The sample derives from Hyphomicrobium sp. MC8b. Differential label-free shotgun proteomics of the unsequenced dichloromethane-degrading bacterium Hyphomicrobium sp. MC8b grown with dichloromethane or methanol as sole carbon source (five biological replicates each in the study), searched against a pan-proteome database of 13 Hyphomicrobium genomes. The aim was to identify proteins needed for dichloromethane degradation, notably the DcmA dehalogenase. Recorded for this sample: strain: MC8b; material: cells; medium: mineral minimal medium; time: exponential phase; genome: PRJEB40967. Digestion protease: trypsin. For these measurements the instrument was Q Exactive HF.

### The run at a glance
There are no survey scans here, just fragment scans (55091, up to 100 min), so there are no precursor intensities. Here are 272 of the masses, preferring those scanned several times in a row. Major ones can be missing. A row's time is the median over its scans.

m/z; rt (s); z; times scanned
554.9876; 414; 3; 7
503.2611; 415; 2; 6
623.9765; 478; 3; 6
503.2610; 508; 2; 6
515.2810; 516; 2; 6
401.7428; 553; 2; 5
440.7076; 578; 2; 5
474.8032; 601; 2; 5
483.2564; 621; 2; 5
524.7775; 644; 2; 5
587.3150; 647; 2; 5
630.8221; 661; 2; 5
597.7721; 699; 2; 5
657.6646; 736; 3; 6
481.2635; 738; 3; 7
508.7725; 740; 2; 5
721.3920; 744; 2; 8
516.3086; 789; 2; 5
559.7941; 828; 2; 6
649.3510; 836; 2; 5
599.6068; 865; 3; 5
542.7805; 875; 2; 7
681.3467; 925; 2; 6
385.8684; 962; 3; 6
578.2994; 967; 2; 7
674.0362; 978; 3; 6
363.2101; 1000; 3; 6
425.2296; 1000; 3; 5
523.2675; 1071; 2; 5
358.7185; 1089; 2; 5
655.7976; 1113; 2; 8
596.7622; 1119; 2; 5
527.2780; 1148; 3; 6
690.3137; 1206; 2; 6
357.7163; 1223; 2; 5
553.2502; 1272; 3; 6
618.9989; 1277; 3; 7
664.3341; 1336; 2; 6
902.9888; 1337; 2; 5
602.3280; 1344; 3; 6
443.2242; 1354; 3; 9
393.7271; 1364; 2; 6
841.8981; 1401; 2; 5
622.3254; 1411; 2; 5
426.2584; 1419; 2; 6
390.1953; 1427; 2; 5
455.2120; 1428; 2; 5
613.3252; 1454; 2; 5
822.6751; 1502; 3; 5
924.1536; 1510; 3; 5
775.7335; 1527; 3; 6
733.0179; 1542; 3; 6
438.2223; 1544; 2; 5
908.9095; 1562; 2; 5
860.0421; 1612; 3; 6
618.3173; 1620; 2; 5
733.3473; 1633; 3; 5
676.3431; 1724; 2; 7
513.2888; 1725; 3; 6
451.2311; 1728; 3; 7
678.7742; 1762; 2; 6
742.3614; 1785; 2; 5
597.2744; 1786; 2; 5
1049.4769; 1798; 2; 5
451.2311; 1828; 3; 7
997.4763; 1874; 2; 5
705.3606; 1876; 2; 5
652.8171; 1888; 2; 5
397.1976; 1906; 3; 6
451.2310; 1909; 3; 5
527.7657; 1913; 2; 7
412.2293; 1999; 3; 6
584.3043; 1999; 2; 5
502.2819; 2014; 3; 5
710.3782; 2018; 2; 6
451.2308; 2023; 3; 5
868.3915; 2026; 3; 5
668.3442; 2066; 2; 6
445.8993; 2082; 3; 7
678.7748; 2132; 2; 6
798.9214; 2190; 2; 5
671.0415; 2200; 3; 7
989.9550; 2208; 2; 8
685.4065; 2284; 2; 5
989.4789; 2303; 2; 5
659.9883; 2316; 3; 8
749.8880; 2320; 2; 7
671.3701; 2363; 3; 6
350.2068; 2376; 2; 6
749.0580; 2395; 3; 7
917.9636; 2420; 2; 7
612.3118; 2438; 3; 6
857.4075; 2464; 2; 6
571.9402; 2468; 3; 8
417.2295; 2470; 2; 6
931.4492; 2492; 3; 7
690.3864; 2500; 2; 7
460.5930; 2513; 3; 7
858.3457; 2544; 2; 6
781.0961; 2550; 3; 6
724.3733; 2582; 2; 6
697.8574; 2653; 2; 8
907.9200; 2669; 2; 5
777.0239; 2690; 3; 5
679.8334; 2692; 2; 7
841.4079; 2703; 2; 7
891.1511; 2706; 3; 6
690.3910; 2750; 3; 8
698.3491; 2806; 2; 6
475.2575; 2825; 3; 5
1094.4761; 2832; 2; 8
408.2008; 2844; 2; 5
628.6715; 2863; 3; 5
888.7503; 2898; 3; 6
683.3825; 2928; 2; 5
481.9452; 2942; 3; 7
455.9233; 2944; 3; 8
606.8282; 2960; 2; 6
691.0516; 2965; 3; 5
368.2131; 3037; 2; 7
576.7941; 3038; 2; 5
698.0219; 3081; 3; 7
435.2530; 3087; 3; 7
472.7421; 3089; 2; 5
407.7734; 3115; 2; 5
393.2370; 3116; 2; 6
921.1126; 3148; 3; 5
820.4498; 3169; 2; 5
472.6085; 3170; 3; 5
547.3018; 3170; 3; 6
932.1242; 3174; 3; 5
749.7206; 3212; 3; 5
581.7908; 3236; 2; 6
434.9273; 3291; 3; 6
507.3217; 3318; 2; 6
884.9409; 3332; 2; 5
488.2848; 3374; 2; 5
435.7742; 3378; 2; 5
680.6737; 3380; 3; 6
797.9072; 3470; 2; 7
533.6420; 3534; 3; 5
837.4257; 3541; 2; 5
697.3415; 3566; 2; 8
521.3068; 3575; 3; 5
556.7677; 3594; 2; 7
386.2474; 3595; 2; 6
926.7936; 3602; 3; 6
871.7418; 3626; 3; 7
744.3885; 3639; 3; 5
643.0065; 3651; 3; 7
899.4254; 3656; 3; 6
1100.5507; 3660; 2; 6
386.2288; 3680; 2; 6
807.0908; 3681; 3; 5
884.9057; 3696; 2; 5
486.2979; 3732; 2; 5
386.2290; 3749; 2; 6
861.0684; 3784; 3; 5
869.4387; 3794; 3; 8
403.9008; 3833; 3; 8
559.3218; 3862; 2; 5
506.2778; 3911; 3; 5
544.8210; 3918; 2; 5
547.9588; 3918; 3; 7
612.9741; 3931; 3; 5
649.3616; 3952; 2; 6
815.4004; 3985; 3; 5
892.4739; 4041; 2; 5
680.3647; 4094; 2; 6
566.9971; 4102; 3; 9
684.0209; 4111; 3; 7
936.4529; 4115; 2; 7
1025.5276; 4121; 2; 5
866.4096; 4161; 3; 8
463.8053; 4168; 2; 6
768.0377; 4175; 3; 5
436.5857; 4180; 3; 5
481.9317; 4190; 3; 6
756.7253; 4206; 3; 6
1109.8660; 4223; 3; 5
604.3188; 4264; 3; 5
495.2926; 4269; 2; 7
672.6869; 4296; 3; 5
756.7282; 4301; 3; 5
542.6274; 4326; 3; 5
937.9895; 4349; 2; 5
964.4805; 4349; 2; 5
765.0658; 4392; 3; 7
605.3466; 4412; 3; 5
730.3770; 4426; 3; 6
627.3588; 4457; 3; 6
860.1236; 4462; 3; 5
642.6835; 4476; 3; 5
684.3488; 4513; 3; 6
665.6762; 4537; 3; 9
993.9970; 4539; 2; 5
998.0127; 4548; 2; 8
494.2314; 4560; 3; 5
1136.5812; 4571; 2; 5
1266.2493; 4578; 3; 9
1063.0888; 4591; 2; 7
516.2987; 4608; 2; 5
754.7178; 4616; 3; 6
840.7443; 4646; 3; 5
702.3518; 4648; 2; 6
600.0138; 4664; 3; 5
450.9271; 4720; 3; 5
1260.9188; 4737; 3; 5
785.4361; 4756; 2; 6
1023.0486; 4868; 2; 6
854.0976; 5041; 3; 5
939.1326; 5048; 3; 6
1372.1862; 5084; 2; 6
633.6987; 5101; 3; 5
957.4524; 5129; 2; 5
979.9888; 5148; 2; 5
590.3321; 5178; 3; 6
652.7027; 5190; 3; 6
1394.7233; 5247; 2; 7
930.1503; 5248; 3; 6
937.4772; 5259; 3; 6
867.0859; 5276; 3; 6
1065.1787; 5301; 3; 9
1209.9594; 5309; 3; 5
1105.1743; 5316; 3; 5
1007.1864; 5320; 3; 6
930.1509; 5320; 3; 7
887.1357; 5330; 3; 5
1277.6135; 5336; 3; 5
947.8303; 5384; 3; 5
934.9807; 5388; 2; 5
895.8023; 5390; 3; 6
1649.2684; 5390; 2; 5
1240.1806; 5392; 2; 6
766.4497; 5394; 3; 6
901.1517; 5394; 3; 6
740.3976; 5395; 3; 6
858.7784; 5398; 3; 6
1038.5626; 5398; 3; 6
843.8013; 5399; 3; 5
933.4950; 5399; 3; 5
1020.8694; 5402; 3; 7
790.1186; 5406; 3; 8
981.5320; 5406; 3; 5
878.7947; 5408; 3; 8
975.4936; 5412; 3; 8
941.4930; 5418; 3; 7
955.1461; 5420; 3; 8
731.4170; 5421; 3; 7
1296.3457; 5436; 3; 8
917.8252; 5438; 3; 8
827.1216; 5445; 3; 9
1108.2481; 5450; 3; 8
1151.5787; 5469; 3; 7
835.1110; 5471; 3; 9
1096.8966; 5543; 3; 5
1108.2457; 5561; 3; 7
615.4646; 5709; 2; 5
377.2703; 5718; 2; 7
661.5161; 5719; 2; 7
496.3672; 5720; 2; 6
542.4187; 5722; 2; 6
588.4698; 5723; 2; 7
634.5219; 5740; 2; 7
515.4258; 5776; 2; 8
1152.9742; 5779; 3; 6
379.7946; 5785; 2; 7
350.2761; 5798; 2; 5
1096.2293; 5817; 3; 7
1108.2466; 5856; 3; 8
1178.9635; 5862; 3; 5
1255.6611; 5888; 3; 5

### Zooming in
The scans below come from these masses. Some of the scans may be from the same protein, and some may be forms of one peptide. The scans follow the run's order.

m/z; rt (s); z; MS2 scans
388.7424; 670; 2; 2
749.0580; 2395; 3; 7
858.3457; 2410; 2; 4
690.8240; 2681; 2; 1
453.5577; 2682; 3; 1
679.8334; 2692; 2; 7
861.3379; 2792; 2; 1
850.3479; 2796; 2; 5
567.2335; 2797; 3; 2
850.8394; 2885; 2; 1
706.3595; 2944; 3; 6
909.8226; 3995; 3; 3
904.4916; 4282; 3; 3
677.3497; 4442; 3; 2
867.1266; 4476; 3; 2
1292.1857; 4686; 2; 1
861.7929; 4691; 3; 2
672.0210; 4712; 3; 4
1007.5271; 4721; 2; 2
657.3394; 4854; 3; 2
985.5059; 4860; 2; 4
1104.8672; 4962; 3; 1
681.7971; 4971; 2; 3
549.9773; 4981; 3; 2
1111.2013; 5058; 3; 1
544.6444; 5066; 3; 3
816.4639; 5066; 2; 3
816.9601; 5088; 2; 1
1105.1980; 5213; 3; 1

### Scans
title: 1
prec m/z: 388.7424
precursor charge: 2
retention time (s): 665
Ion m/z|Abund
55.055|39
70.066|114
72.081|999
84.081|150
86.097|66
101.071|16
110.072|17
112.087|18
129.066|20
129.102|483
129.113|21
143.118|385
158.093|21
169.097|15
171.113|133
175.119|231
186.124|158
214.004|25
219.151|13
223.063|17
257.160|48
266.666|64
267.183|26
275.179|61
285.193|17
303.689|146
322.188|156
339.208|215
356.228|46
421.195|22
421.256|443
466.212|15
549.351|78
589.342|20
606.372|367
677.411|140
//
Identified fragments: y1+ = 175.12 | y2+ = 322.19 | y3+ = 421.26 | y4+ = 549.35 | y4++ = 275.18 | y5+ = 606.37 | y5++ = 303.69 | y6+ = 677.41 | y6++ = 339.21 | b2+ = 171.11 | b4+ = 356.23 | y1-NH3+ = 158.09 | y4-NH3++ = 266.67 | y5-NH3+ = 589.34 | a2+ = 143.12 | AG-CO internal = 101.07 | AG internal = 129.07 | GK internal = 186.12 | AGK internal = 257.16 | GKV internal = 285.19 | imm V = 72.08 | imm K-NH3 = 84.08 | imm R-NH3 = 112.09 | imm R = 129.11
Possible sequences:
- VAGKVFR (0.99)
Protein: Serine--glyoxylate aminotransferase (SAMN04488557_3114, A0A1I7NRR5, Hyphomicrobium facile)

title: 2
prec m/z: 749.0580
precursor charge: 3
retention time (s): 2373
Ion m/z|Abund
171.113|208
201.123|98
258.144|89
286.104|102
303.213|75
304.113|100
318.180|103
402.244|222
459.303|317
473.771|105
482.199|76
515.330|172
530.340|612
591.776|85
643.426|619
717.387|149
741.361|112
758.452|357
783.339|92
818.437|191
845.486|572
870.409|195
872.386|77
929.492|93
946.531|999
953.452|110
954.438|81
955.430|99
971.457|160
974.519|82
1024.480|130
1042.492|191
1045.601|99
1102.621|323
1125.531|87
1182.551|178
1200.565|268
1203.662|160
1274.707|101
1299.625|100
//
Identified fragments: -
Possible sequences: unknown

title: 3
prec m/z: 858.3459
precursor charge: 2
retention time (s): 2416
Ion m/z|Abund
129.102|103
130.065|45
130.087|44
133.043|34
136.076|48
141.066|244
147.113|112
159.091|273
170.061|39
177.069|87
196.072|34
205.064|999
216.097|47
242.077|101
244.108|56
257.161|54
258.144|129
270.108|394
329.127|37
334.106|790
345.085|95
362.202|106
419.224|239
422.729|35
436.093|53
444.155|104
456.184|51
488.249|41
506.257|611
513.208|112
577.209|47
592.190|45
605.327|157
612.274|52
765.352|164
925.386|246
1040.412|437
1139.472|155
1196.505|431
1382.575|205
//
Identified fragments: y1+ = 147.11 | y3+ = 362.20 | y4+ = 419.22 | y5+ = 506.26 | y6+ = 605.33 | y7+ = 765.35 | y8+ = 925.39 | y9+ = 1040.41 | y10+ = 1139.47 | y11+ = 1196.51 | y12+ = 1382.58 | b2+ = 205.06 | b3+ = 334.11 | b5+ = 577.21 | y1-H2O+ = 129.10 | y1-NH3+ = 130.09 | y2-H2O+ = 257.16 | y2-NH3+ = 258.14 | y5-H2O+ = 488.25 | b2-CH4SO+ = 141.07 | b3-CH4SO+ = 270.11 | b4-CH4SO+ = 456.18 | b5-CH4SO+ = 513.21 | b6-CH4SO+ = 612.27 | a2+ = 177.07 | SQ internal = 216.10 | WG internal = 244.11 | DC[+57.0215]C[+57.0215] internal = 436.09 | imm C(cam) = 133.04 | imm W = 159.09
Possible sequences:
- M[+15.9949]GEWGVDC[+57.0215]C[+57.0215]VSGSQK (0.99)
Protein: Serine--glyoxylate aminotransferase (SAMN04488557_3114, A0A1I7NRR5, Hyphomicrobium facile)

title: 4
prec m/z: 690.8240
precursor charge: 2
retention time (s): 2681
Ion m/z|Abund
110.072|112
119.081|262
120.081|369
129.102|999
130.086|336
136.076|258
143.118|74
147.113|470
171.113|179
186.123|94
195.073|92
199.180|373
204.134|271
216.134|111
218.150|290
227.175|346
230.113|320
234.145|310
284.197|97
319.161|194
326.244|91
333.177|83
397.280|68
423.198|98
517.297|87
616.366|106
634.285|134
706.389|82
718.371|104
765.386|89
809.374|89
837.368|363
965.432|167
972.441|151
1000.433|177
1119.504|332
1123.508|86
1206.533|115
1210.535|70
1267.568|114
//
Identified fragments: y1+ = 147.11 | y2+ = 234.15 | y9+ = 965.43 | y11+ = 1123.51 | y12+ = 1210.54 | y13+ = 1267.57 | y13++ = 634.29 | b2+ = 171.11 | b10+ = 837.37 | b11+ = 1000.43 | y1-H2O+ = 129.10 | y1-NH3+ = 130.09 | y2-H2O+ = 216.13 | a2+ = 143.12 | a10+ = 809.37 | a11+ = 972.44 | TGA internal = 230.11 | imm F = 120.08 | imm Y = 136.08
Possible sequences:
- LGSGTGAAAEYFSK and a sodium ion in place of a proton (+21.982 Da), position not fixed by the fragments (0.90)
Protein: Serine--glyoxylate aminotransferase (SAMN04488557_3114, A0A1I7NRR5, Hyphomicrobium facile)

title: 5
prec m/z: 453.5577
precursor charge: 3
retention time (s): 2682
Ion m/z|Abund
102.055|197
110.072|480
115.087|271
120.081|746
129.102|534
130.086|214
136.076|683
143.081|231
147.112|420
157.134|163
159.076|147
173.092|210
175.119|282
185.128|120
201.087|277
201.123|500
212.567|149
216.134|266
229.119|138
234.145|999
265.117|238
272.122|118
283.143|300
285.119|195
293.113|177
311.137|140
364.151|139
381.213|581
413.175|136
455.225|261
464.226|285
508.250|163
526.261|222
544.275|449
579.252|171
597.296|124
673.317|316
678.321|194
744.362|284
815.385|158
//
Against scan 4, this peptide measures about 21.98 Da lighter. Shared peaks include that scan's y1+ and y2+. Shifted by that mass: that scan's b10+ to 815.39.
Identified fragments: y1+ = 147.11 | y2+ = 234.15 | y3+ = 381.21 | y5+ = 673.32 | y6+ = 744.36 | b7+ = 544.28 | b10+ = 815.39 | y1-H2O+ = 129.10 | y1-NH3+ = 130.09 | y2-H2O+ = 216.13 | b6-H2O+ = 455.23 | b7-H2O+ = 526.26 | b8-H2O+ = 597.30 | AA-CO internal = 115.09 | AA internal = 143.08 | GT internal = 159.08 | AE-CO internal = 173.09 | AE internal = 201.09 | EY-CO internal = 265.12 | AAE internal = 272.12 | YF-CO internal = 283.14 | EY internal = 293.11 | YF internal = 311.14 | AEY internal = 364.15 | imm E = 102.06 | imm F = 120.08 | imm Y = 136.08
Possible sequences:
- LGSGTGAAAEYFSK (0.98)
Protein: Serine--glyoxylate aminotransferase (SAMN04488557_3114, A0A1I7NRR5, Hyphomicrobium facile)

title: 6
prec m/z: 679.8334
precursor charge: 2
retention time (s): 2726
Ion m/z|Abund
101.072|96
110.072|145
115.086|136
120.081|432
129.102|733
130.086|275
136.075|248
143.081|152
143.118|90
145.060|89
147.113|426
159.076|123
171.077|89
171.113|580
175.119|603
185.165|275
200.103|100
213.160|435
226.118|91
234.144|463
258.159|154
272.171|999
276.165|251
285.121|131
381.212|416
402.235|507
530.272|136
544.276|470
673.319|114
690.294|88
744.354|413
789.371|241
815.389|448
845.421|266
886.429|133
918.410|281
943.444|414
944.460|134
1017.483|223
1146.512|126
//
The same neutral mass as scan 5, at another charge. Recurring here: scan 5's b7+, b10+, y1+, y2+, y3+, y5+ and y6+.
Identified fragments: y1+ = 147.11 | y2+ = 234.14 | y3+ = 381.21 | y5+ = 673.32 | y6+ = 744.35 | y8+ = 886.43 | y9+ = 943.44 | b2+ = 171.11 | b7+ = 544.28 | b10+ = 815.39 | y1-H2O+ = 129.10 | y1-NH3+ = 130.09 | a2+ = 143.12 | AA-CO internal = 115.09 | AA internal = 143.08 | GS internal = 145.06 | GT internal = 159.08 | GAA internal = 200.10 | imm F = 120.08 | imm Y = 136.08
Possible sequences:
- LGSGTGAAAEYFSK (0.99)
Protein: Serine--glyoxylate aminotransferase (SAMN04488557_3114, A0A1I7NRR5, Hyphomicrobium facile)

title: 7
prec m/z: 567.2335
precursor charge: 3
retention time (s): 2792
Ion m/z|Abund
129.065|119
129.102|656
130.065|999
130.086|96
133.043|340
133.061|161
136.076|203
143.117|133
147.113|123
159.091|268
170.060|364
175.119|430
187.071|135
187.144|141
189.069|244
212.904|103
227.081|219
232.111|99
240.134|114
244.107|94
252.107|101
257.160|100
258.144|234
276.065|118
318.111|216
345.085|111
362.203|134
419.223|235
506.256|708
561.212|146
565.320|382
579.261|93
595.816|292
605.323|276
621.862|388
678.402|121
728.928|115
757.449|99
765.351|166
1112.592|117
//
Against scan 3, the neutral mass is about 16.00 Da lighter. Shared peaks include that scan's y1+, y3+, y4+, y5+, y6+ and y7+. Shifted by that mass: scan 3's b2+ to 189.07, b3+ to 318.11, b5+ to 561.21.
Identified fragments: y1+ = 147.11 | y3+ = 362.20 | y4+ = 419.22 | y5+ = 506.26 | y6+ = 605.32 | y7+ = 765.35 | b2+ = 189.07 | b3+ = 318.11 | b5+ = 561.21 | y1-H2O+ = 129.10 | y1-NH3+ = 130.09 | y2-H2O+ = 257.16 | y2-NH3+ = 258.14 | imm C(cam) = 133.04 | imm W = 159.09
Possible sequences:
- MGEWGVDC[+57.0215]C[+57.0215]VSGSQK (0.99)
Protein: Serine--glyoxylate aminotransferase (SAMN04488557_3114, A0A1I7NRR5, Hyphomicrobium facile)

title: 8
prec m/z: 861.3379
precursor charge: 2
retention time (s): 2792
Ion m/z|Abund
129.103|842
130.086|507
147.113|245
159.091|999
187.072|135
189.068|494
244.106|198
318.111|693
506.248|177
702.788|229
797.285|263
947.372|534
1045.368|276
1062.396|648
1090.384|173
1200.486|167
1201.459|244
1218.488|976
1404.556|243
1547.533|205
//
Compared with scan 7, the neutral mass is about 21.98 Da heavier. Shared peaks include that scan's b2+, b3+, y1+ and y5+.
Identified fragments: y1+ = 147.11 | y5+ = 506.25 | y9+ = 1062.40 | y11+ = 1218.49 | y12+ = 1404.56 | y12++ = 702.79 | b2+ = 189.07 | b3+ = 318.11 | b7+ = 797.29 | y1-H2O+ = 129.10 | y1-NH3+ = 130.09 | y9-NH3+ = 1045.37 | y11-H2O+ = 1200.49 | y11-NH3+ = 1201.46 | GE internal = 187.07 | WG internal = 244.11 | imm W = 159.09
Possible sequences:
- MGEWGVDC[+57.0215]C[+57.0215]VSGSQK plus a sodium ion in place of a proton (+21.982 Da), site not determined (0.90)
Protein: Serine--glyoxylate aminotransferase (SAMN04488557_3114, A0A1I7NRR5, Hyphomicrobium facile)

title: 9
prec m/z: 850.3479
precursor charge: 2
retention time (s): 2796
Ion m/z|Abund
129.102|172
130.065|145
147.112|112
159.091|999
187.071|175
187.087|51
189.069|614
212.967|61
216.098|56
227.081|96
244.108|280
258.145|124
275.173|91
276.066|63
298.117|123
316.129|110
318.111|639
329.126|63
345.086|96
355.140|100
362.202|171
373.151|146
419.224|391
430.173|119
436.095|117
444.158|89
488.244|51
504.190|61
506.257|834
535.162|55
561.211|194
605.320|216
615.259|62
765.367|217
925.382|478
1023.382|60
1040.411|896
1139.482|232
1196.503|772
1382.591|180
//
The same neutral mass as scan 7, in a different charge state and at about the same time. The peaks in common include that scan's b2+, b3+, b5+, y1+, y3+, y4+, y5+ and y6+.
Identified fragments: y1+ = 147.11 | y2+ = 275.17 | y3+ = 362.20 | y4+ = 419.22 | y5+ = 506.26 | y6+ = 605.32 | y8+ = 925.38 | y9+ = 1040.41 | y10+ = 1139.48 | y11+ = 1196.50 | y12+ = 1382.59 | b2+ = 189.07 | b3+ = 318.11 | b4+ = 504.19 | b5+ = 561.21 | y1-H2O+ = 129.10 | y2-NH3+ = 258.15 | y5-H2O+ = 488.24 | y9-NH3+ = 1023.38 | GE internal = 187.07 | SQ internal = 216.10 | WG internal = 244.11 | DC[+57.0215] internal = 276.07 | EW-H2O internal = 298.12 | EW internal = 316.13 | GEW-H2O internal = 355.14 | GEW internal = 373.15 | GEWG internal = 430.17 | DC[+57.0215]C[+57.0215] internal = 436.10 | VDC[+57.0215]C[+57.0215] internal = 535.16 | imm W = 159.09
Possible sequences:
- MGEWGVDC[+57.0215]C[+57.0215]VSGSQK (0.99)
Protein: Serine--glyoxylate aminotransferase (SAMN04488557_3114, A0A1I7NRR5, Hyphomicrobium facile)

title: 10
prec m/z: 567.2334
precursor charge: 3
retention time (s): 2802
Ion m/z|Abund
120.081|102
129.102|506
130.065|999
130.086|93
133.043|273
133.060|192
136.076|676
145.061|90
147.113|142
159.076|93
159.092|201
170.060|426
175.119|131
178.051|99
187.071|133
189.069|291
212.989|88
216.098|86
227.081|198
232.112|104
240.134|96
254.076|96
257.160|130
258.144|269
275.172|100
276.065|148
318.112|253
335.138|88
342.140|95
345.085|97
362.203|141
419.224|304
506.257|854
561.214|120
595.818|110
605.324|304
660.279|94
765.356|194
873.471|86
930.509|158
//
The same precursor as scan 7 and at about the same time. The peaks in common include that scan's b3+, b5+, y1+, y3+, y4+, y5+, y6+ and y7+.
Identified fragments: y1+ = 147.11 | y2+ = 275.17 | y3+ = 362.20 | y4+ = 419.22 | y5+ = 506.26 | y6+ = 605.32 | y7+ = 765.36 | b2+ = 189.07 | b3+ = 318.11 | b5+ = 561.21 | b6+ = 660.28 | y1-H2O+ = 129.10 | y1-NH3+ = 130.09 | y2-H2O+ = 257.16 | y2-NH3+ = 258.14 | imm C(cam) = 133.04 | imm W = 159.09
Possible sequences:
- MGEWGVDC[+57.0215]C[+57.0215]VSGSQK (0.99)
Protein: Serine--glyoxylate aminotransferase (SAMN04488557_3114, A0A1I7NRR5, Hyphomicrobium facile)

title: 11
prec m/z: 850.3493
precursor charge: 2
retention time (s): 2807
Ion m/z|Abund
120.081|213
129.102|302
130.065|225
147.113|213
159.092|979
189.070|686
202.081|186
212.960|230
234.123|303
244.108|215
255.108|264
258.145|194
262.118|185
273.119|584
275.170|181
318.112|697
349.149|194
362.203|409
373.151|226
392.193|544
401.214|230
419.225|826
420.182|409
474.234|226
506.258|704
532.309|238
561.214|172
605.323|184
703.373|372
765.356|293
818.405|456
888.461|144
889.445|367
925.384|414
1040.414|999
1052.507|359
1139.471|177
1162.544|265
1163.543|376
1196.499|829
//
The same precursor as scan 9 and at about the same time. Recurring here: scan 9's y3+, y4+, y5+, y6+, y8+, y9+, y10+ and y11+.
Identified fragments: y1+ = 147.11 | y2+ = 275.17 | y3+ = 362.20 | y4+ = 419.23 | y5+ = 506.26 | y6+ = 605.32 | y7+ = 765.36 | y8+ = 925.38 | y9+ = 1040.41 | y10+ = 1139.47 | y11+ = 1196.50 | b2+ = 189.07 | b3+ = 318.11 | b5+ = 561.21 | y1-H2O+ = 129.10 | y2-NH3+ = 258.15 | y4-H2O+ = 401.21 | WG internal = 244.11 | GSQ-H2O internal = 255.11 | GSQ internal = 273.12 | GEW internal = 373.15 | imm W = 159.09
Possible sequences:
- MGEWGVDC[+57.0215]C[+57.0215]VSGSQK (0.99)
Protein: Serine--glyoxylate aminotransferase (SAMN04488557_3114, A0A1I7NRR5, Hyphomicrobium facile)

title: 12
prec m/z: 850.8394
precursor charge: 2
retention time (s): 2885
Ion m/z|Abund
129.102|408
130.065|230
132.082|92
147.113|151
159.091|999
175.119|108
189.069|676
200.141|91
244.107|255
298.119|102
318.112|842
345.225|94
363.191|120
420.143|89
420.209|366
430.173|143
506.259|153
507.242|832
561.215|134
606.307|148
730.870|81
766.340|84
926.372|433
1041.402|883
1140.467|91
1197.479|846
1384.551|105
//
Compared with scan 11, this peptide measures about 0.98 Da heavier. The peaks in common include scan 11's b2+, b3+, b5+ and y1+. Moved by the same mass: scan 11's y3+ to 363.19, y4+ to 420.21, y5+ to 507.24, y6+ to 606.31, y7+ to 766.34.
Identified fragments: y1+ = 147.11 | y3+ = 363.19 | y4+ = 420.21 | y5+ = 507.24 | y6+ = 606.31 | y7+ = 766.34 | y8+ = 926.37 | y9+ = 1041.40 | y10+ = 1140.47 | y11+ = 1197.48 | b2+ = 189.07 | b3+ = 318.11 | b5+ = 561.22 | y1-H2O+ = 129.10 | WG internal = 244.11 | GEWG internal = 430.17 | imm W = 159.09
Possible sequences:
- MGEWGVDC[+57.0215]C[+57.0215]VSGSQ[+0.9840]K (0.95)
Protein: Serine--glyoxylate aminotransferase (SAMN04488557_3114, A0A1I7NRR5, Hyphomicrobium facile)

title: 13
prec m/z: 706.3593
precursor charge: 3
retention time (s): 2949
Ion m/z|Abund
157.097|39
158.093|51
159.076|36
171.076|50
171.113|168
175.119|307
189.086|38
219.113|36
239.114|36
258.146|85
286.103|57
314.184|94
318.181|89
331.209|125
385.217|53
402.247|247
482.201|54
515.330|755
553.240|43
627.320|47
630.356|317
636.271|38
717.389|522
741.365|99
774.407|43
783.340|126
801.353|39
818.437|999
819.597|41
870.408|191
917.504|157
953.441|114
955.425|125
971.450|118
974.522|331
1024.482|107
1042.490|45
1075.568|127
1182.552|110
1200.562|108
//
Identified fragments: -
Possible sequences: unidentified

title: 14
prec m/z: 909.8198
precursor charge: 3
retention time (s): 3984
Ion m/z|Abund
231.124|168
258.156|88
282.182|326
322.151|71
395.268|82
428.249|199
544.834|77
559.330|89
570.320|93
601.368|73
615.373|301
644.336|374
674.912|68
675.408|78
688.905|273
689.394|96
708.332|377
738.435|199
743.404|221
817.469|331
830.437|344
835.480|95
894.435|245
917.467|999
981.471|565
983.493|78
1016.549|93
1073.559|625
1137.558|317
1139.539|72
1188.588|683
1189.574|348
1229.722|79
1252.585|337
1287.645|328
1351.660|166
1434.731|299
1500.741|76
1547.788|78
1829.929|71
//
Identified fragments: -
Possible sequences: no confident match

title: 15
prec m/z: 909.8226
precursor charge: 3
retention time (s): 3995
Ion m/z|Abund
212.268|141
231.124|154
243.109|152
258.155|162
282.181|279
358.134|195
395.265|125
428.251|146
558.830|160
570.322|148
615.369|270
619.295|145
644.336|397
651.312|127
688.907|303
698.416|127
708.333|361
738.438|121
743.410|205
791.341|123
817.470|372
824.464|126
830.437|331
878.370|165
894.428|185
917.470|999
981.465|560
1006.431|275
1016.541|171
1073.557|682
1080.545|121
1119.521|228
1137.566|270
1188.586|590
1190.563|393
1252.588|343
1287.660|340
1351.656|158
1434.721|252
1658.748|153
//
Identified fragments: -
Possible sequences: none found

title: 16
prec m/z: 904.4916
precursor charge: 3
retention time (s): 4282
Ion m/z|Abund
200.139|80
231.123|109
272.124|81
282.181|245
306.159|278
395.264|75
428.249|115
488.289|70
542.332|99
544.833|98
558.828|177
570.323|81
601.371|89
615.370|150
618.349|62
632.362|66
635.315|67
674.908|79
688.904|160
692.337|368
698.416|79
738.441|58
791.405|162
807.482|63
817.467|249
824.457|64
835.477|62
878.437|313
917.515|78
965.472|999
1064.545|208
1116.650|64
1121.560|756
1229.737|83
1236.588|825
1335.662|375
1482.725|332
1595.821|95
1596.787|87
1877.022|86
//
Identified fragments: -
Possible sequences: no reliable match

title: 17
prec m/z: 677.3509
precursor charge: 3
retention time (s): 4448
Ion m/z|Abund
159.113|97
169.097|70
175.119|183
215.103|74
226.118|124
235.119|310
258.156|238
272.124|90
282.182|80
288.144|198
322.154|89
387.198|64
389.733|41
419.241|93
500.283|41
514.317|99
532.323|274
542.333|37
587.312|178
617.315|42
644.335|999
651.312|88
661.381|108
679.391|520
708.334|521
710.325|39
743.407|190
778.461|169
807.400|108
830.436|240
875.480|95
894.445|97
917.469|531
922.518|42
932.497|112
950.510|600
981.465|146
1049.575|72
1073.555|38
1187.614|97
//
Identified fragments: -
Possible sequences: unidentified

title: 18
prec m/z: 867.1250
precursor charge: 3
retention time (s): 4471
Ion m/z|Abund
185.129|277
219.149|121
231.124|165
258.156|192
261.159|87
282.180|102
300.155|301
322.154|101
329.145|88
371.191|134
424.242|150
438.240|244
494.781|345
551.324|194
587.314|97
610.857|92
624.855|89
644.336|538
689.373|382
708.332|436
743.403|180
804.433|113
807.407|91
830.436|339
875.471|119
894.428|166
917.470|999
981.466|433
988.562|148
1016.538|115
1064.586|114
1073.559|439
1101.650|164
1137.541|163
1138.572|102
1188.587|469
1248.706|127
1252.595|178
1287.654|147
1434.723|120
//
Identified fragments: -
Possible sequences: unidentified

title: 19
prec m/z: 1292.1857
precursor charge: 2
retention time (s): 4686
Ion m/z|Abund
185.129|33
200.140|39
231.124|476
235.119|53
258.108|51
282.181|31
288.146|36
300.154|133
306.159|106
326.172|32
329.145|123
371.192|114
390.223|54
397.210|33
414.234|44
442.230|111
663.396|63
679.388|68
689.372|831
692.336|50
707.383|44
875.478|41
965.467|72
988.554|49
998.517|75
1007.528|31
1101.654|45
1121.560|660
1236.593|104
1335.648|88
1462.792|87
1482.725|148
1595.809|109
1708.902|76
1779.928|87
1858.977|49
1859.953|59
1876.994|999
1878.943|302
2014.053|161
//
Identified fragments: -
Possible sequences: unassigned

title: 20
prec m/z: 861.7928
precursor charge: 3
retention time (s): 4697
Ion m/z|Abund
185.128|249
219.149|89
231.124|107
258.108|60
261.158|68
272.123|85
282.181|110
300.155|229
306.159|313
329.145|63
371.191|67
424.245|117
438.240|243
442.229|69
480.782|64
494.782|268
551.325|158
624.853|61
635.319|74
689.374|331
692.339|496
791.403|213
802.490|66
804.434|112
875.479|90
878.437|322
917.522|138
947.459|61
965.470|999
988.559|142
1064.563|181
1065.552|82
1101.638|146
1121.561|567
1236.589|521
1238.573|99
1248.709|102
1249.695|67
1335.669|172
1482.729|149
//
Identified fragments: -
Possible sequences: unidentified

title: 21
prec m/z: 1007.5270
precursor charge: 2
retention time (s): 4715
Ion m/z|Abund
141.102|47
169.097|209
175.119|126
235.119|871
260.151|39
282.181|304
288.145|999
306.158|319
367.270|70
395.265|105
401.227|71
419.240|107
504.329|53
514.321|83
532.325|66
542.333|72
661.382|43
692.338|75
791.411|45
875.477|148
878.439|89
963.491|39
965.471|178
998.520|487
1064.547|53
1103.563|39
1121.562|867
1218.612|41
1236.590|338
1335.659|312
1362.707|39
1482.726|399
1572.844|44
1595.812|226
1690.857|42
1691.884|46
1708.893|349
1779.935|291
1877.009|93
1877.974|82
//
Identified fragments: -
Possible sequences: not identified

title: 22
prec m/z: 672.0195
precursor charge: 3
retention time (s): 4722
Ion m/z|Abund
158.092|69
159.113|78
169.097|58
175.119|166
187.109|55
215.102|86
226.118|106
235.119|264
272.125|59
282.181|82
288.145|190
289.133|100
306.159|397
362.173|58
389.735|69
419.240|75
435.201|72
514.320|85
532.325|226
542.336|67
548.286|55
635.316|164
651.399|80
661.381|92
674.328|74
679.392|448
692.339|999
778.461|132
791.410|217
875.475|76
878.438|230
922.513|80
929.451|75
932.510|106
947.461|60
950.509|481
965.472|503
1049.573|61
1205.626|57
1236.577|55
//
Identified fragments: -
Possible sequences: not identified

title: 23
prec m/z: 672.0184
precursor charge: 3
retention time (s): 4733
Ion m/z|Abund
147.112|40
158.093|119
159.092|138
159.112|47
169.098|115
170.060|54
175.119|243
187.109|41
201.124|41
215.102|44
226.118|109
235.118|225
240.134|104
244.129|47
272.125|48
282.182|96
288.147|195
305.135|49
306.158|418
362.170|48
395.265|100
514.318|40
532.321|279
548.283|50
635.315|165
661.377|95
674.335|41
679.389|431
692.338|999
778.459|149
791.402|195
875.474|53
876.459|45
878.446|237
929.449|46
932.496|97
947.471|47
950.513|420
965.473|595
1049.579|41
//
Identified fragments: -
Possible sequences: not identified

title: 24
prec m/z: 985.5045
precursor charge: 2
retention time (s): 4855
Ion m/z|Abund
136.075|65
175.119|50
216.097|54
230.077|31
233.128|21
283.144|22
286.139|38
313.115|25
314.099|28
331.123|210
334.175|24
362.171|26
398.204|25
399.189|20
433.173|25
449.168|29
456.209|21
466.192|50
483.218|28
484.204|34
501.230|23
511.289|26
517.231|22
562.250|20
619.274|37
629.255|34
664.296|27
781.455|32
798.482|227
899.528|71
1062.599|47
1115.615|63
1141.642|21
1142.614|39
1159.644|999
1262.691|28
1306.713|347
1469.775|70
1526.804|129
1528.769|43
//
Identified fragments: y1+ = 175.12 | y7+ = 798.48 | y8+ = 899.53 | y9+ = 1062.60 | y10+ = 1159.64 | y11+ = 1306.71 | y12+ = 1469.78 | y13+ = 1526.80 | b2+ = 216.10 | b3+ = 331.12 | b5+ = 501.23 | b6+ = 664.30 | y7-NH3+ = 781.46 | y10-H2O+ = 1141.64 | y10-NH3+ = 1142.61 | b3-H2O+ = 313.12 | b3-NH3+ = 314.10 | b5-H2O+ = 483.22 | b5-NH3+ = 484.20 | ND internal = 230.08 | DLG internal = 286.14 | LGY internal = 334.18 | PYT internal = 362.17 | PATQ internal = 398.20 | PATQL internal = 511.29 | imm Y = 136.08
Possible sequences:
- TNDLGYFPYTPATQLIR (0.99)
Protein: Serine--glyoxylate aminotransferase (SAMN04488557_3114, A0A1I7NRR5, Hyphomicrobium facile)

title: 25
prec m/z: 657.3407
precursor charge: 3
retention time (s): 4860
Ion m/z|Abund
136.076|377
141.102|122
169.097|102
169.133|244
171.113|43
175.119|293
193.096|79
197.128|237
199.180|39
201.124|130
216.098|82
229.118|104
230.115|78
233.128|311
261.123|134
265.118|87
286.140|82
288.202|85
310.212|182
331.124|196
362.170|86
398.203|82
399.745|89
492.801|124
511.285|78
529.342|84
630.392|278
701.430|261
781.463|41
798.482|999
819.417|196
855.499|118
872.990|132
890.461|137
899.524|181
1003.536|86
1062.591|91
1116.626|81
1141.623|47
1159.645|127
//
The same neutral mass as scan 24, in a different charge state and at about the same time. Shared peaks include that scan's b2+, b3+, y1+, y7+, y8+, y9+ and y10+.
Identified fragments: y1+ = 175.12 | y2+ = 288.20 | y4+ = 529.34 | y5+ = 630.39 | y6+ = 701.43 | y7+ = 798.48 | y7++ = 399.75 | y8+ = 899.52 | y9+ = 1062.59 | y10+ = 1159.65 | b2+ = 216.10 | b3+ = 331.12 | PA-CO internal = 141.10 | PA internal = 169.10 | LG internal = 171.11 | DL-CO internal = 201.12 | DL internal = 229.12 | TQ internal = 230.12 | PY-CO internal = 233.13 | PY internal = 261.12 | YT internal = 265.12 | DLG internal = 286.14 | PYT internal = 362.17 | PATQ internal = 398.20 | PATQL internal = 511.29 | imm Y = 136.08
Possible sequences:
- TNDLGYFPYTPATQLIR (0.99)
Protein: Serine--glyoxylate aminotransferase (SAMN04488557_3114, A0A1I7NRR5, Hyphomicrobium facile)

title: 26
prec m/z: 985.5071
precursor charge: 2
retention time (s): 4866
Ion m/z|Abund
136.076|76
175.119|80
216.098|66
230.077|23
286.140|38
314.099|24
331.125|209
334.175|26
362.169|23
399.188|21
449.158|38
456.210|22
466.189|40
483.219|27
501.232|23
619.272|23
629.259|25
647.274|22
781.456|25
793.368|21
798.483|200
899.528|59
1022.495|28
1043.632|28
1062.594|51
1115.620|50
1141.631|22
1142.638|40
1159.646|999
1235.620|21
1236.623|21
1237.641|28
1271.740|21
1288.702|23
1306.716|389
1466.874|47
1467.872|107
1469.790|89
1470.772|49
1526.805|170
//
Same neutral mass as scan 25, in a different charge state and at about the same time. Shared peaks include scan 25's b2+, b3+, y1+, y7+, y8+, y9+ and y10+.
Identified fragments: y1+ = 175.12 | y7+ = 798.48 | y8+ = 899.53 | y9+ = 1062.59 | y10+ = 1159.65 | y11+ = 1306.72 | y12+ = 1469.79 | y13+ = 1526.81 | b2+ = 216.10 | b3+ = 331.13 | b5+ = 501.23 | y7-NH3+ = 781.46 | y10-H2O+ = 1141.63 | y11-H2O+ = 1288.70 | b3-NH3+ = 314.10 | b5-H2O+ = 483.22 | ND internal = 230.08 | DLG internal = 286.14 | LGY internal = 334.18 | PYT internal = 362.17 | imm Y = 136.08
Possible sequences:
- TNDLGYFPYTPATQLIR (0.99)
Protein: Serine--glyoxylate aminotransferase (SAMN04488557_3114, A0A1I7NRR5, Hyphomicrobium facile)

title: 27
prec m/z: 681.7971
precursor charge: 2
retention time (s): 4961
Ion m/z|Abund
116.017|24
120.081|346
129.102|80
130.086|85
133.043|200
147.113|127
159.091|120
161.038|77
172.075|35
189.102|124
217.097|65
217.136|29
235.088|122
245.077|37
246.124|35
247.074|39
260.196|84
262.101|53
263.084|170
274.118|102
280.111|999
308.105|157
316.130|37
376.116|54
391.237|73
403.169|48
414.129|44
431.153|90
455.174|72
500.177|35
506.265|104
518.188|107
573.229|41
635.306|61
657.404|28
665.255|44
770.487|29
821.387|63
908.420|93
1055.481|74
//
Identified fragments: y1+ = 147.11 | y2+ = 260.20 | y3+ = 391.24 | y4+ = 506.27 | y5+ = 635.31 | y6+ = 821.39 | y7+ = 908.42 | y8+ = 1055.48 | b2+ = 308.11 | b3+ = 455.17 | y1-H2O+ = 129.10 | y1-NH3+ = 130.09 | a1+ = 133.04 | a2+ = 280.11 | ED internal = 245.08 | SW-CO internal = 246.12 | DM internal = 247.07 | SW internal = 274.12 | WE internal = 316.13 | EDM internal = 376.12 | WED internal = 431.15 | SWED internal = 518.19 | imm F = 120.08 | imm W = 159.09
Possible sequences:
- C[+57.0215]FFSWEDMIK (0.99)
Protein: Serine--glyoxylate aminotransferase (SAMN04488557_3114, A0A1I7NRR5, Hyphomicrobium facile)

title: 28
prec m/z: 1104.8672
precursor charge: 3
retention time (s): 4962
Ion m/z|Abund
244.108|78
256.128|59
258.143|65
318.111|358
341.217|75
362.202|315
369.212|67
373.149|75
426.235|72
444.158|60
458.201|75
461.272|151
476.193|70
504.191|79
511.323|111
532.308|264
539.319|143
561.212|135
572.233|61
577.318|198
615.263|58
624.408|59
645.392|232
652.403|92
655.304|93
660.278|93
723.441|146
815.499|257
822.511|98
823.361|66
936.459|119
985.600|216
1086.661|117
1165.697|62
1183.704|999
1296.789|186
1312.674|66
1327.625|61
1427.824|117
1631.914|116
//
Compared with scan 11, this peptide measures about 1612.90 Da heavier. The peaks in common include scan 11's b3+, b5+ and y3+.
Identified fragments: y3+ = 362.20 | y4+ = 461.27 | y5+ = 532.31 | y6+ = 645.39 | y8+ = 815.50 | y10+ = 985.60 | y11+ = 1086.66 | y12+ = 1183.70 | y13+ = 1296.79 | y14+ = 1427.82 | y16+ = 1631.91 | b3+ = 318.11 | b4+ = 504.19 | b5+ = 561.21 | b6+ = 660.28 | y2-NH3+ = 258.14 | y12-H2O+ = 1165.70 | a4+ = 476.19 | WG internal = 244.11 | PTG internal = 256.13 | GLGI internal = 341.22 | LPTG internal = 369.21 | GEW internal = 373.15 | PTGLG internal = 426.24 | WGVD internal = 458.20 | PTGLGI internal = 539.32
Possible sequences:
- MGEWGVDC[+57.0215]C[+57.0215]VSGSQKGFMLPTGLGILAVSQK (0.99)
Protein: Serine--glyoxylate aminotransferase (SAMN04488557_3114, A0A1I7NRR5, Hyphomicrobium facile)

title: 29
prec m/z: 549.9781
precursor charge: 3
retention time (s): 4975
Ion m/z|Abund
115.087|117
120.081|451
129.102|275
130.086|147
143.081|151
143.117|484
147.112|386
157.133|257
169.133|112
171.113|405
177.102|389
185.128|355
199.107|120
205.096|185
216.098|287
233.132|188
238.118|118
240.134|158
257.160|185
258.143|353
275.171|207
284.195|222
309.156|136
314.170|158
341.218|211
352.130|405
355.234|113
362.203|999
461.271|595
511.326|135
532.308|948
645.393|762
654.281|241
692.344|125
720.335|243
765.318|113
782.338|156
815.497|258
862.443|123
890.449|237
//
Relative to scan 28, this peptide measures about 1664.67 Da lighter. Shared peaks include scan 28's y3+, y4+, y5+, y6+ and y8+.
Identified fragments: y1+ = 147.11 | y2+ = 275.17 | y3+ = 362.20 | y4+ = 461.27 | y5+ = 532.31 | y6+ = 645.39 | y8+ = 815.50 | b2+ = 205.10 | b3+ = 352.13 | b7+ = 720.34 | b9+ = 890.45 | y1-H2O+ = 129.10 | y1-NH3+ = 130.09 | y2-H2O+ = 257.16 | y2-NH3+ = 258.14 | a2+ = 177.10 | a7+ = 692.34 | a9+ = 862.44 | GL-CO internal = 143.12 | LA-CO internal = 157.13 | GL internal = 171.11 | LA internal = 185.13 | PT internal = 199.11 | SQ internal = 216.10 | LGI internal = 284.20 | GLGI internal = 341.22 | GILA internal = 355.23 | imm F = 120.08
Possible sequences:
- GFM[+15.9949]LPTGLGILAVSQK (0.99)
Protein: Serine--glyoxylate aminotransferase (SAMN04488557_3114, A0A1I7NRR5, Hyphomicrobium facile)

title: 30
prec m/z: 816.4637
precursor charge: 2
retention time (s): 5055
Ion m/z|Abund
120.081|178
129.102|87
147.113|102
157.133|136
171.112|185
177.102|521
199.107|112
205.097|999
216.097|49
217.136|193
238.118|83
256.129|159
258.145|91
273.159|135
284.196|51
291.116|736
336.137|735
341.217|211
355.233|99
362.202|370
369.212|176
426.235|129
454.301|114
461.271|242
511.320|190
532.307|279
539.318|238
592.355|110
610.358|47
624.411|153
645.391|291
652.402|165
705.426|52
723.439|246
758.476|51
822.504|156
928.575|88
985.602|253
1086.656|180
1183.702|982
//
Against scan 29, this peptide measures about 16.00 Da lighter. The peaks in common include that scan's b2+, y1+, y3+, y4+, y5+ and y6+. Moved by the same mass: scan 29's b3+ to 336.14.
Identified fragments: y1+ = 147.11 | y3+ = 362.20 | y4+ = 461.27 | y5+ = 532.31 | y6+ = 645.39 | y7+ = 758.48 | y9+ = 928.58 | y10+ = 985.60 | y11+ = 1086.66 | y12+ = 1183.70 | y12++ = 592.36 | b2+ = 205.10 | b3+ = 336.14 | y1-H2O+ = 129.10 | y2-NH3+ = 258.15 | a2+ = 177.10 | GL internal = 171.11 | PT internal = 199.11 | SQ internal = 216.10 | PTG-H2O internal = 238.12 | PTG internal = 256.13 | LGI internal = 284.20 | GLGI internal = 341.22 | GILA internal = 355.23 | LPTG internal = 369.21 | PTGLG internal = 426.24 | PTGLGI internal = 539.32 | imm F = 120.08
Possible sequences:
- GFMLPTGLGILAVSQK (0.99)
Protein: Serine--glyoxylate aminotransferase (SAMN04488557_3114, A0A1I7NRR5, Hyphomicrobium facile)

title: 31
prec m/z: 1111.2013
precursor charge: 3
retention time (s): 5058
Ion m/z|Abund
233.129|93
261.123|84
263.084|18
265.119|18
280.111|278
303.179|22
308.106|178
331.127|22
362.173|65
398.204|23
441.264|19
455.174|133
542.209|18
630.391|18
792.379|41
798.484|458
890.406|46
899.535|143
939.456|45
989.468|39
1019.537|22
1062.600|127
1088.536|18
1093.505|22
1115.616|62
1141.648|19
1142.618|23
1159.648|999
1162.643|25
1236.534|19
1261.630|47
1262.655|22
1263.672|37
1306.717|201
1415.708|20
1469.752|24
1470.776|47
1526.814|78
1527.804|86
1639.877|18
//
Identified fragments: y5+ = 630.39 | y7+ = 798.48 | y8+ = 899.54 | y9+ = 1062.60 | y10+ = 1159.65 | y11+ = 1306.72 | y12+ = 1469.75 | y13+ = 1526.81 | y14+ = 1639.88 | b2+ = 308.11 | b3+ = 455.17 | b4+ = 542.21 | y8-H2O++ = 441.26 | y10-H2O+ = 1141.65 | y10-NH3+ = 1142.62 | a2+ = 280.11 | PY-CO internal = 233.13 | PY internal = 261.12 | YT internal = 265.12 | TND internal = 331.13 | PYT internal = 362.17 | PATQ internal = 398.20 | y13+ isotope = 1527.80
Possible sequences:
- C[+57.0215]FFSWEDM[+15.9949]IKTNDLGYFPYTPATQLIR isolated at M+2 (0.70)
- C[+57.0215]FFSW[+15.9949]EDMIKTNDLGYFPYTPATQLIR isolated at M+2 (0.15)
Protein: Serine--glyoxylate aminotransferase (SAMN04488557_3114, A0A1I7NRR5, Hyphomicrobium facile)

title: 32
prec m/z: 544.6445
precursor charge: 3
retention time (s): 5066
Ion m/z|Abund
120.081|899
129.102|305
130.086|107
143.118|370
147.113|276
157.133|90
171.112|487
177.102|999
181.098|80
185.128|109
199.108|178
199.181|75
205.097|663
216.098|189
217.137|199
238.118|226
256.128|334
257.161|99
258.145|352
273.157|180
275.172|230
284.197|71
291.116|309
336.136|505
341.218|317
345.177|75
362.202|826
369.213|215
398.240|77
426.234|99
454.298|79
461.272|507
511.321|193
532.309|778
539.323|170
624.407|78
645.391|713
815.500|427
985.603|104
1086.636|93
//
The same neutral mass as scan 30, at another charge and at about the same time. The peaks in common include that scan's b2+, b3+, y1+, y3+, y4+, y5+, y6+ and y10+.
Identified fragments: y1+ = 147.11 | y2+ = 275.17 | y3+ = 362.20 | y4+ = 461.27 | y5+ = 532.31 | y6+ = 645.39 | y8+ = 815.50 | y10+ = 985.60 | b2+ = 205.10 | b3+ = 336.14 | y1-H2O+ = 129.10 | y1-NH3+ = 130.09 | y2-H2O+ = 257.16 | y2-NH3+ = 258.15 | y3-NH3+ = 345.18 | a2+ = 177.10 | GL-CO internal = 143.12 | LA-CO internal = 157.13 | GL internal = 171.11 | PT-H2O internal = 181.10 | LA internal = 185.13 | PT internal = 199.11 | SQ internal = 216.10 | PTG-H2O internal = 238.12 | PTG internal = 256.13 | LGI internal = 284.20 | GLGI internal = 341.22 | LPTG internal = 369.21 | PTGLG internal = 426.23 | imm F = 120.08
Possible sequences:
- GFMLPTGLGILAVSQK (0.99)
Protein: Serine--glyoxylate aminotransferase (SAMN04488557_3114, A0A1I7NRR5, Hyphomicrobium facile)

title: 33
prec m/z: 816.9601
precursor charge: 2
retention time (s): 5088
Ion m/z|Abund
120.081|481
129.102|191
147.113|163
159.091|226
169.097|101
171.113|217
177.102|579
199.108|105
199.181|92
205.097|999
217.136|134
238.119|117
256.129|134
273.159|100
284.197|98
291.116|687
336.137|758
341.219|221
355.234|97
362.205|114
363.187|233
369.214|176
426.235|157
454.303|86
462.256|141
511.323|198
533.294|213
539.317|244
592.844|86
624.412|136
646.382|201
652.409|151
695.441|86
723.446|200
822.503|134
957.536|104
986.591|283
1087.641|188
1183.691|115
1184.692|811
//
Compared with scan 30, this peptide measures about 0.99 Da heavier. The peaks in common include that scan's b2+, b3+ and y1+. Moved by the same mass: scan 30's y3+ to 363.19, y4+ to 462.26, y5+ to 533.29, y6+ to 646.38, y10+ to 986.59.
Identified fragments: y1+ = 147.11 | y3+ = 363.19 | y4+ = 462.26 | y5+ = 533.29 | y6+ = 646.38 | y10+ = 986.59 | y11+ = 1087.64 | y12+ = 1184.69 | y12++ = 592.84 | b2+ = 205.10 | b3+ = 336.14 | y1-H2O+ = 129.10 | a2+ = 177.10 | GL internal = 171.11 | PT internal = 199.11 | PTG-H2O internal = 238.12 | PTG internal = 256.13 | LGI internal = 284.20 | GLGI internal = 341.22 | GILA internal = 355.23 | LPTG internal = 369.21 | PTGLG internal = 426.24 | PTGLGI internal = 539.32 | imm F = 120.08
Possible sequences:
- GFMLPTGLGILAVSQ[+0.9840]K (0.95)
Protein: Serine--glyoxylate aminotransferase (SAMN04488557_3114, A0A1I7NRR5, Hyphomicrobium facile)

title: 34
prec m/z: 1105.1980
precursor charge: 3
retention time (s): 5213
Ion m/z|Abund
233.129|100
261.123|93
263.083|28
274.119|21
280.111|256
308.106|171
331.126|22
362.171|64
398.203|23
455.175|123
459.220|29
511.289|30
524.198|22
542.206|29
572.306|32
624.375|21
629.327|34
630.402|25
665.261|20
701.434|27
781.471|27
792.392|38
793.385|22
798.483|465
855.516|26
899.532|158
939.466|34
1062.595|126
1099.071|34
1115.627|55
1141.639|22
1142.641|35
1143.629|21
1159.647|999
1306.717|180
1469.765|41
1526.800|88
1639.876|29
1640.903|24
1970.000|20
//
Compared with scan 25, the neutral mass is about 1343.57 Da heavier. The peaks in common include that scan's y6+, y7+, y8+, y9+ and y10+.
Identified fragments: y6+ = 701.43 | y7+ = 798.48 | y8+ = 899.53 | y9+ = 1062.60 | y10+ = 1159.65 | y11+ = 1306.72 | y13+ = 1526.80 | y14+ = 1639.88 | y17+ = 1970.00 | b2+ = 308.11 | b3+ = 455.18 | b4+ = 542.21 | y10-H2O+ = 1141.64 | b4-H2O+ = 524.20 | a2+ = 280.11 | PY-CO internal = 233.13 | PY internal = 261.12 | SW internal = 274.12 | TND internal = 331.13 | PYT internal = 362.17 | PATQ internal = 398.20 | KTND internal = 459.22 | PATQL internal = 511.29 | PATQLI internal = 624.38
Possible sequences:
- C[+57.0215]FFSWEDMIKTNDLGYFPYTPATQLIR (0.99)
Protein: Serine--glyoxylate aminotransferase (SAMN04488557_3114, A0A1I7NRR5, Hyphomicrobium facile)

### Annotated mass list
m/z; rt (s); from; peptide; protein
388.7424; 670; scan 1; VAGKVFR; Serine--glyoxylate aminotransferase (A0A1I7NRR5)
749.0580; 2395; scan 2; not assigned; -
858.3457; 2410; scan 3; M[+15.9949]GEWGVDC[+57.0215]C[+57.0215]VSGSQK; Serine--glyoxylate aminotransferase (A0A1I7NRR5)
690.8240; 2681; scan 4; LGSGTGAAAEYFSK plus a sodium ion in place of a proton (+21.982 Da), site not determined; Serine--glyoxylate aminotransferase (A0A1I7NRR5)
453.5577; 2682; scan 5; LGSGTGAAAEYFSK; Serine--glyoxylate aminotransferase (A0A1I7NRR5)
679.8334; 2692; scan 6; LGSGTGAAAEYFSK; Serine--glyoxylate aminotransferase (A0A1I7NRR5)
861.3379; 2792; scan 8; MGEWGVDC[+57.0215]C[+57.0215]VSGSQK plus a sodium ion in place of a proton (+21.982 Da), site not determined; Serine--glyoxylate aminotransferase (A0A1I7NRR5)
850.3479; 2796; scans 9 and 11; MGEWGVDC[+57.0215]C[+57.0215]VSGSQK; Serine--glyoxylate aminotransferase (A0A1I7NRR5)
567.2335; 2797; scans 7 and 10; MGEWGVDC[+57.0215]C[+57.0215]VSGSQK; Serine--glyoxylate aminotransferase (A0A1I7NRR5)
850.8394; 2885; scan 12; MGEWGVDC[+57.0215]C[+57.0215]VSGSQ[+0.9840]K; Serine--glyoxylate aminotransferase (A0A1I7NRR5)
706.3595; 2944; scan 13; not assigned; -
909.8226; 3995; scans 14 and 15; not assigned; -
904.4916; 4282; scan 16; not assigned; -
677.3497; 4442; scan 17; not assigned; -
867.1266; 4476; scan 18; not assigned; -
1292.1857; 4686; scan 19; not assigned; -
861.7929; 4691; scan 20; not assigned; -
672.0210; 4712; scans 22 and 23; not assigned; -
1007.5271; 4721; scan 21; not assigned; -
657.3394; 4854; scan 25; TNDLGYFPYTPATQLIR; Serine--glyoxylate aminotransferase (A0A1I7NRR5)
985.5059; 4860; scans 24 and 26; TNDLGYFPYTPATQLIR; Serine--glyoxylate aminotransferase (A0A1I7NRR5)
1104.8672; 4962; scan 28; MGEWGVDC[+57.0215]C[+57.0215]VSGSQKGFMLPTGLGILAVSQK; Serine--glyoxylate aminotransferase (A0A1I7NRR5)
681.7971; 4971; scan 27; C[+57.0215]FFSWEDMIK; Serine--glyoxylate aminotransferase (A0A1I7NRR5)
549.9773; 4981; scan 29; GFM[+15.9949]LPTGLGILAVSQK; Serine--glyoxylate aminotransferase (A0A1I7NRR5)
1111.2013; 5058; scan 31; C[+57.0215]FFSWEDM[+15.9949]IKTNDLGYFPYTPATQLIR isolated at M+2 (site uncertain); Serine--glyoxylate aminotransferase (A0A1I7NRR5)
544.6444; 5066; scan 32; GFMLPTGLGILAVSQK; Serine--glyoxylate aminotransferase (A0A1I7NRR5)
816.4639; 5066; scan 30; GFMLPTGLGILAVSQK; Serine--glyoxylate aminotransferase (A0A1I7NRR5)
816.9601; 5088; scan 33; GFMLPTGLGILAVSQ[+0.9840]K; Serine--glyoxylate aminotransferase (A0A1I7NRR5)
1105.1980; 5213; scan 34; C[+57.0215]FFSWEDMIKTNDLGYFPYTPATQLIR; Serine--glyoxylate aminotransferase (A0A1I7NRR5)

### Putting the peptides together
- Scans 1, 3, 4, 5, 6, 7, 8, 9, 10, 11, 12, 24, 25, 26, 27, 28, 29, 30, 31, 32, 33 and 34: 8 peptides of Serine--glyoxylate aminotransferase (SAMN04488557_3114, A0A1I7NRR5, Hyphomicrobium facile). These scans cover residues 182-212, 227-253, 337-343 and 375-388 of its 405 residues.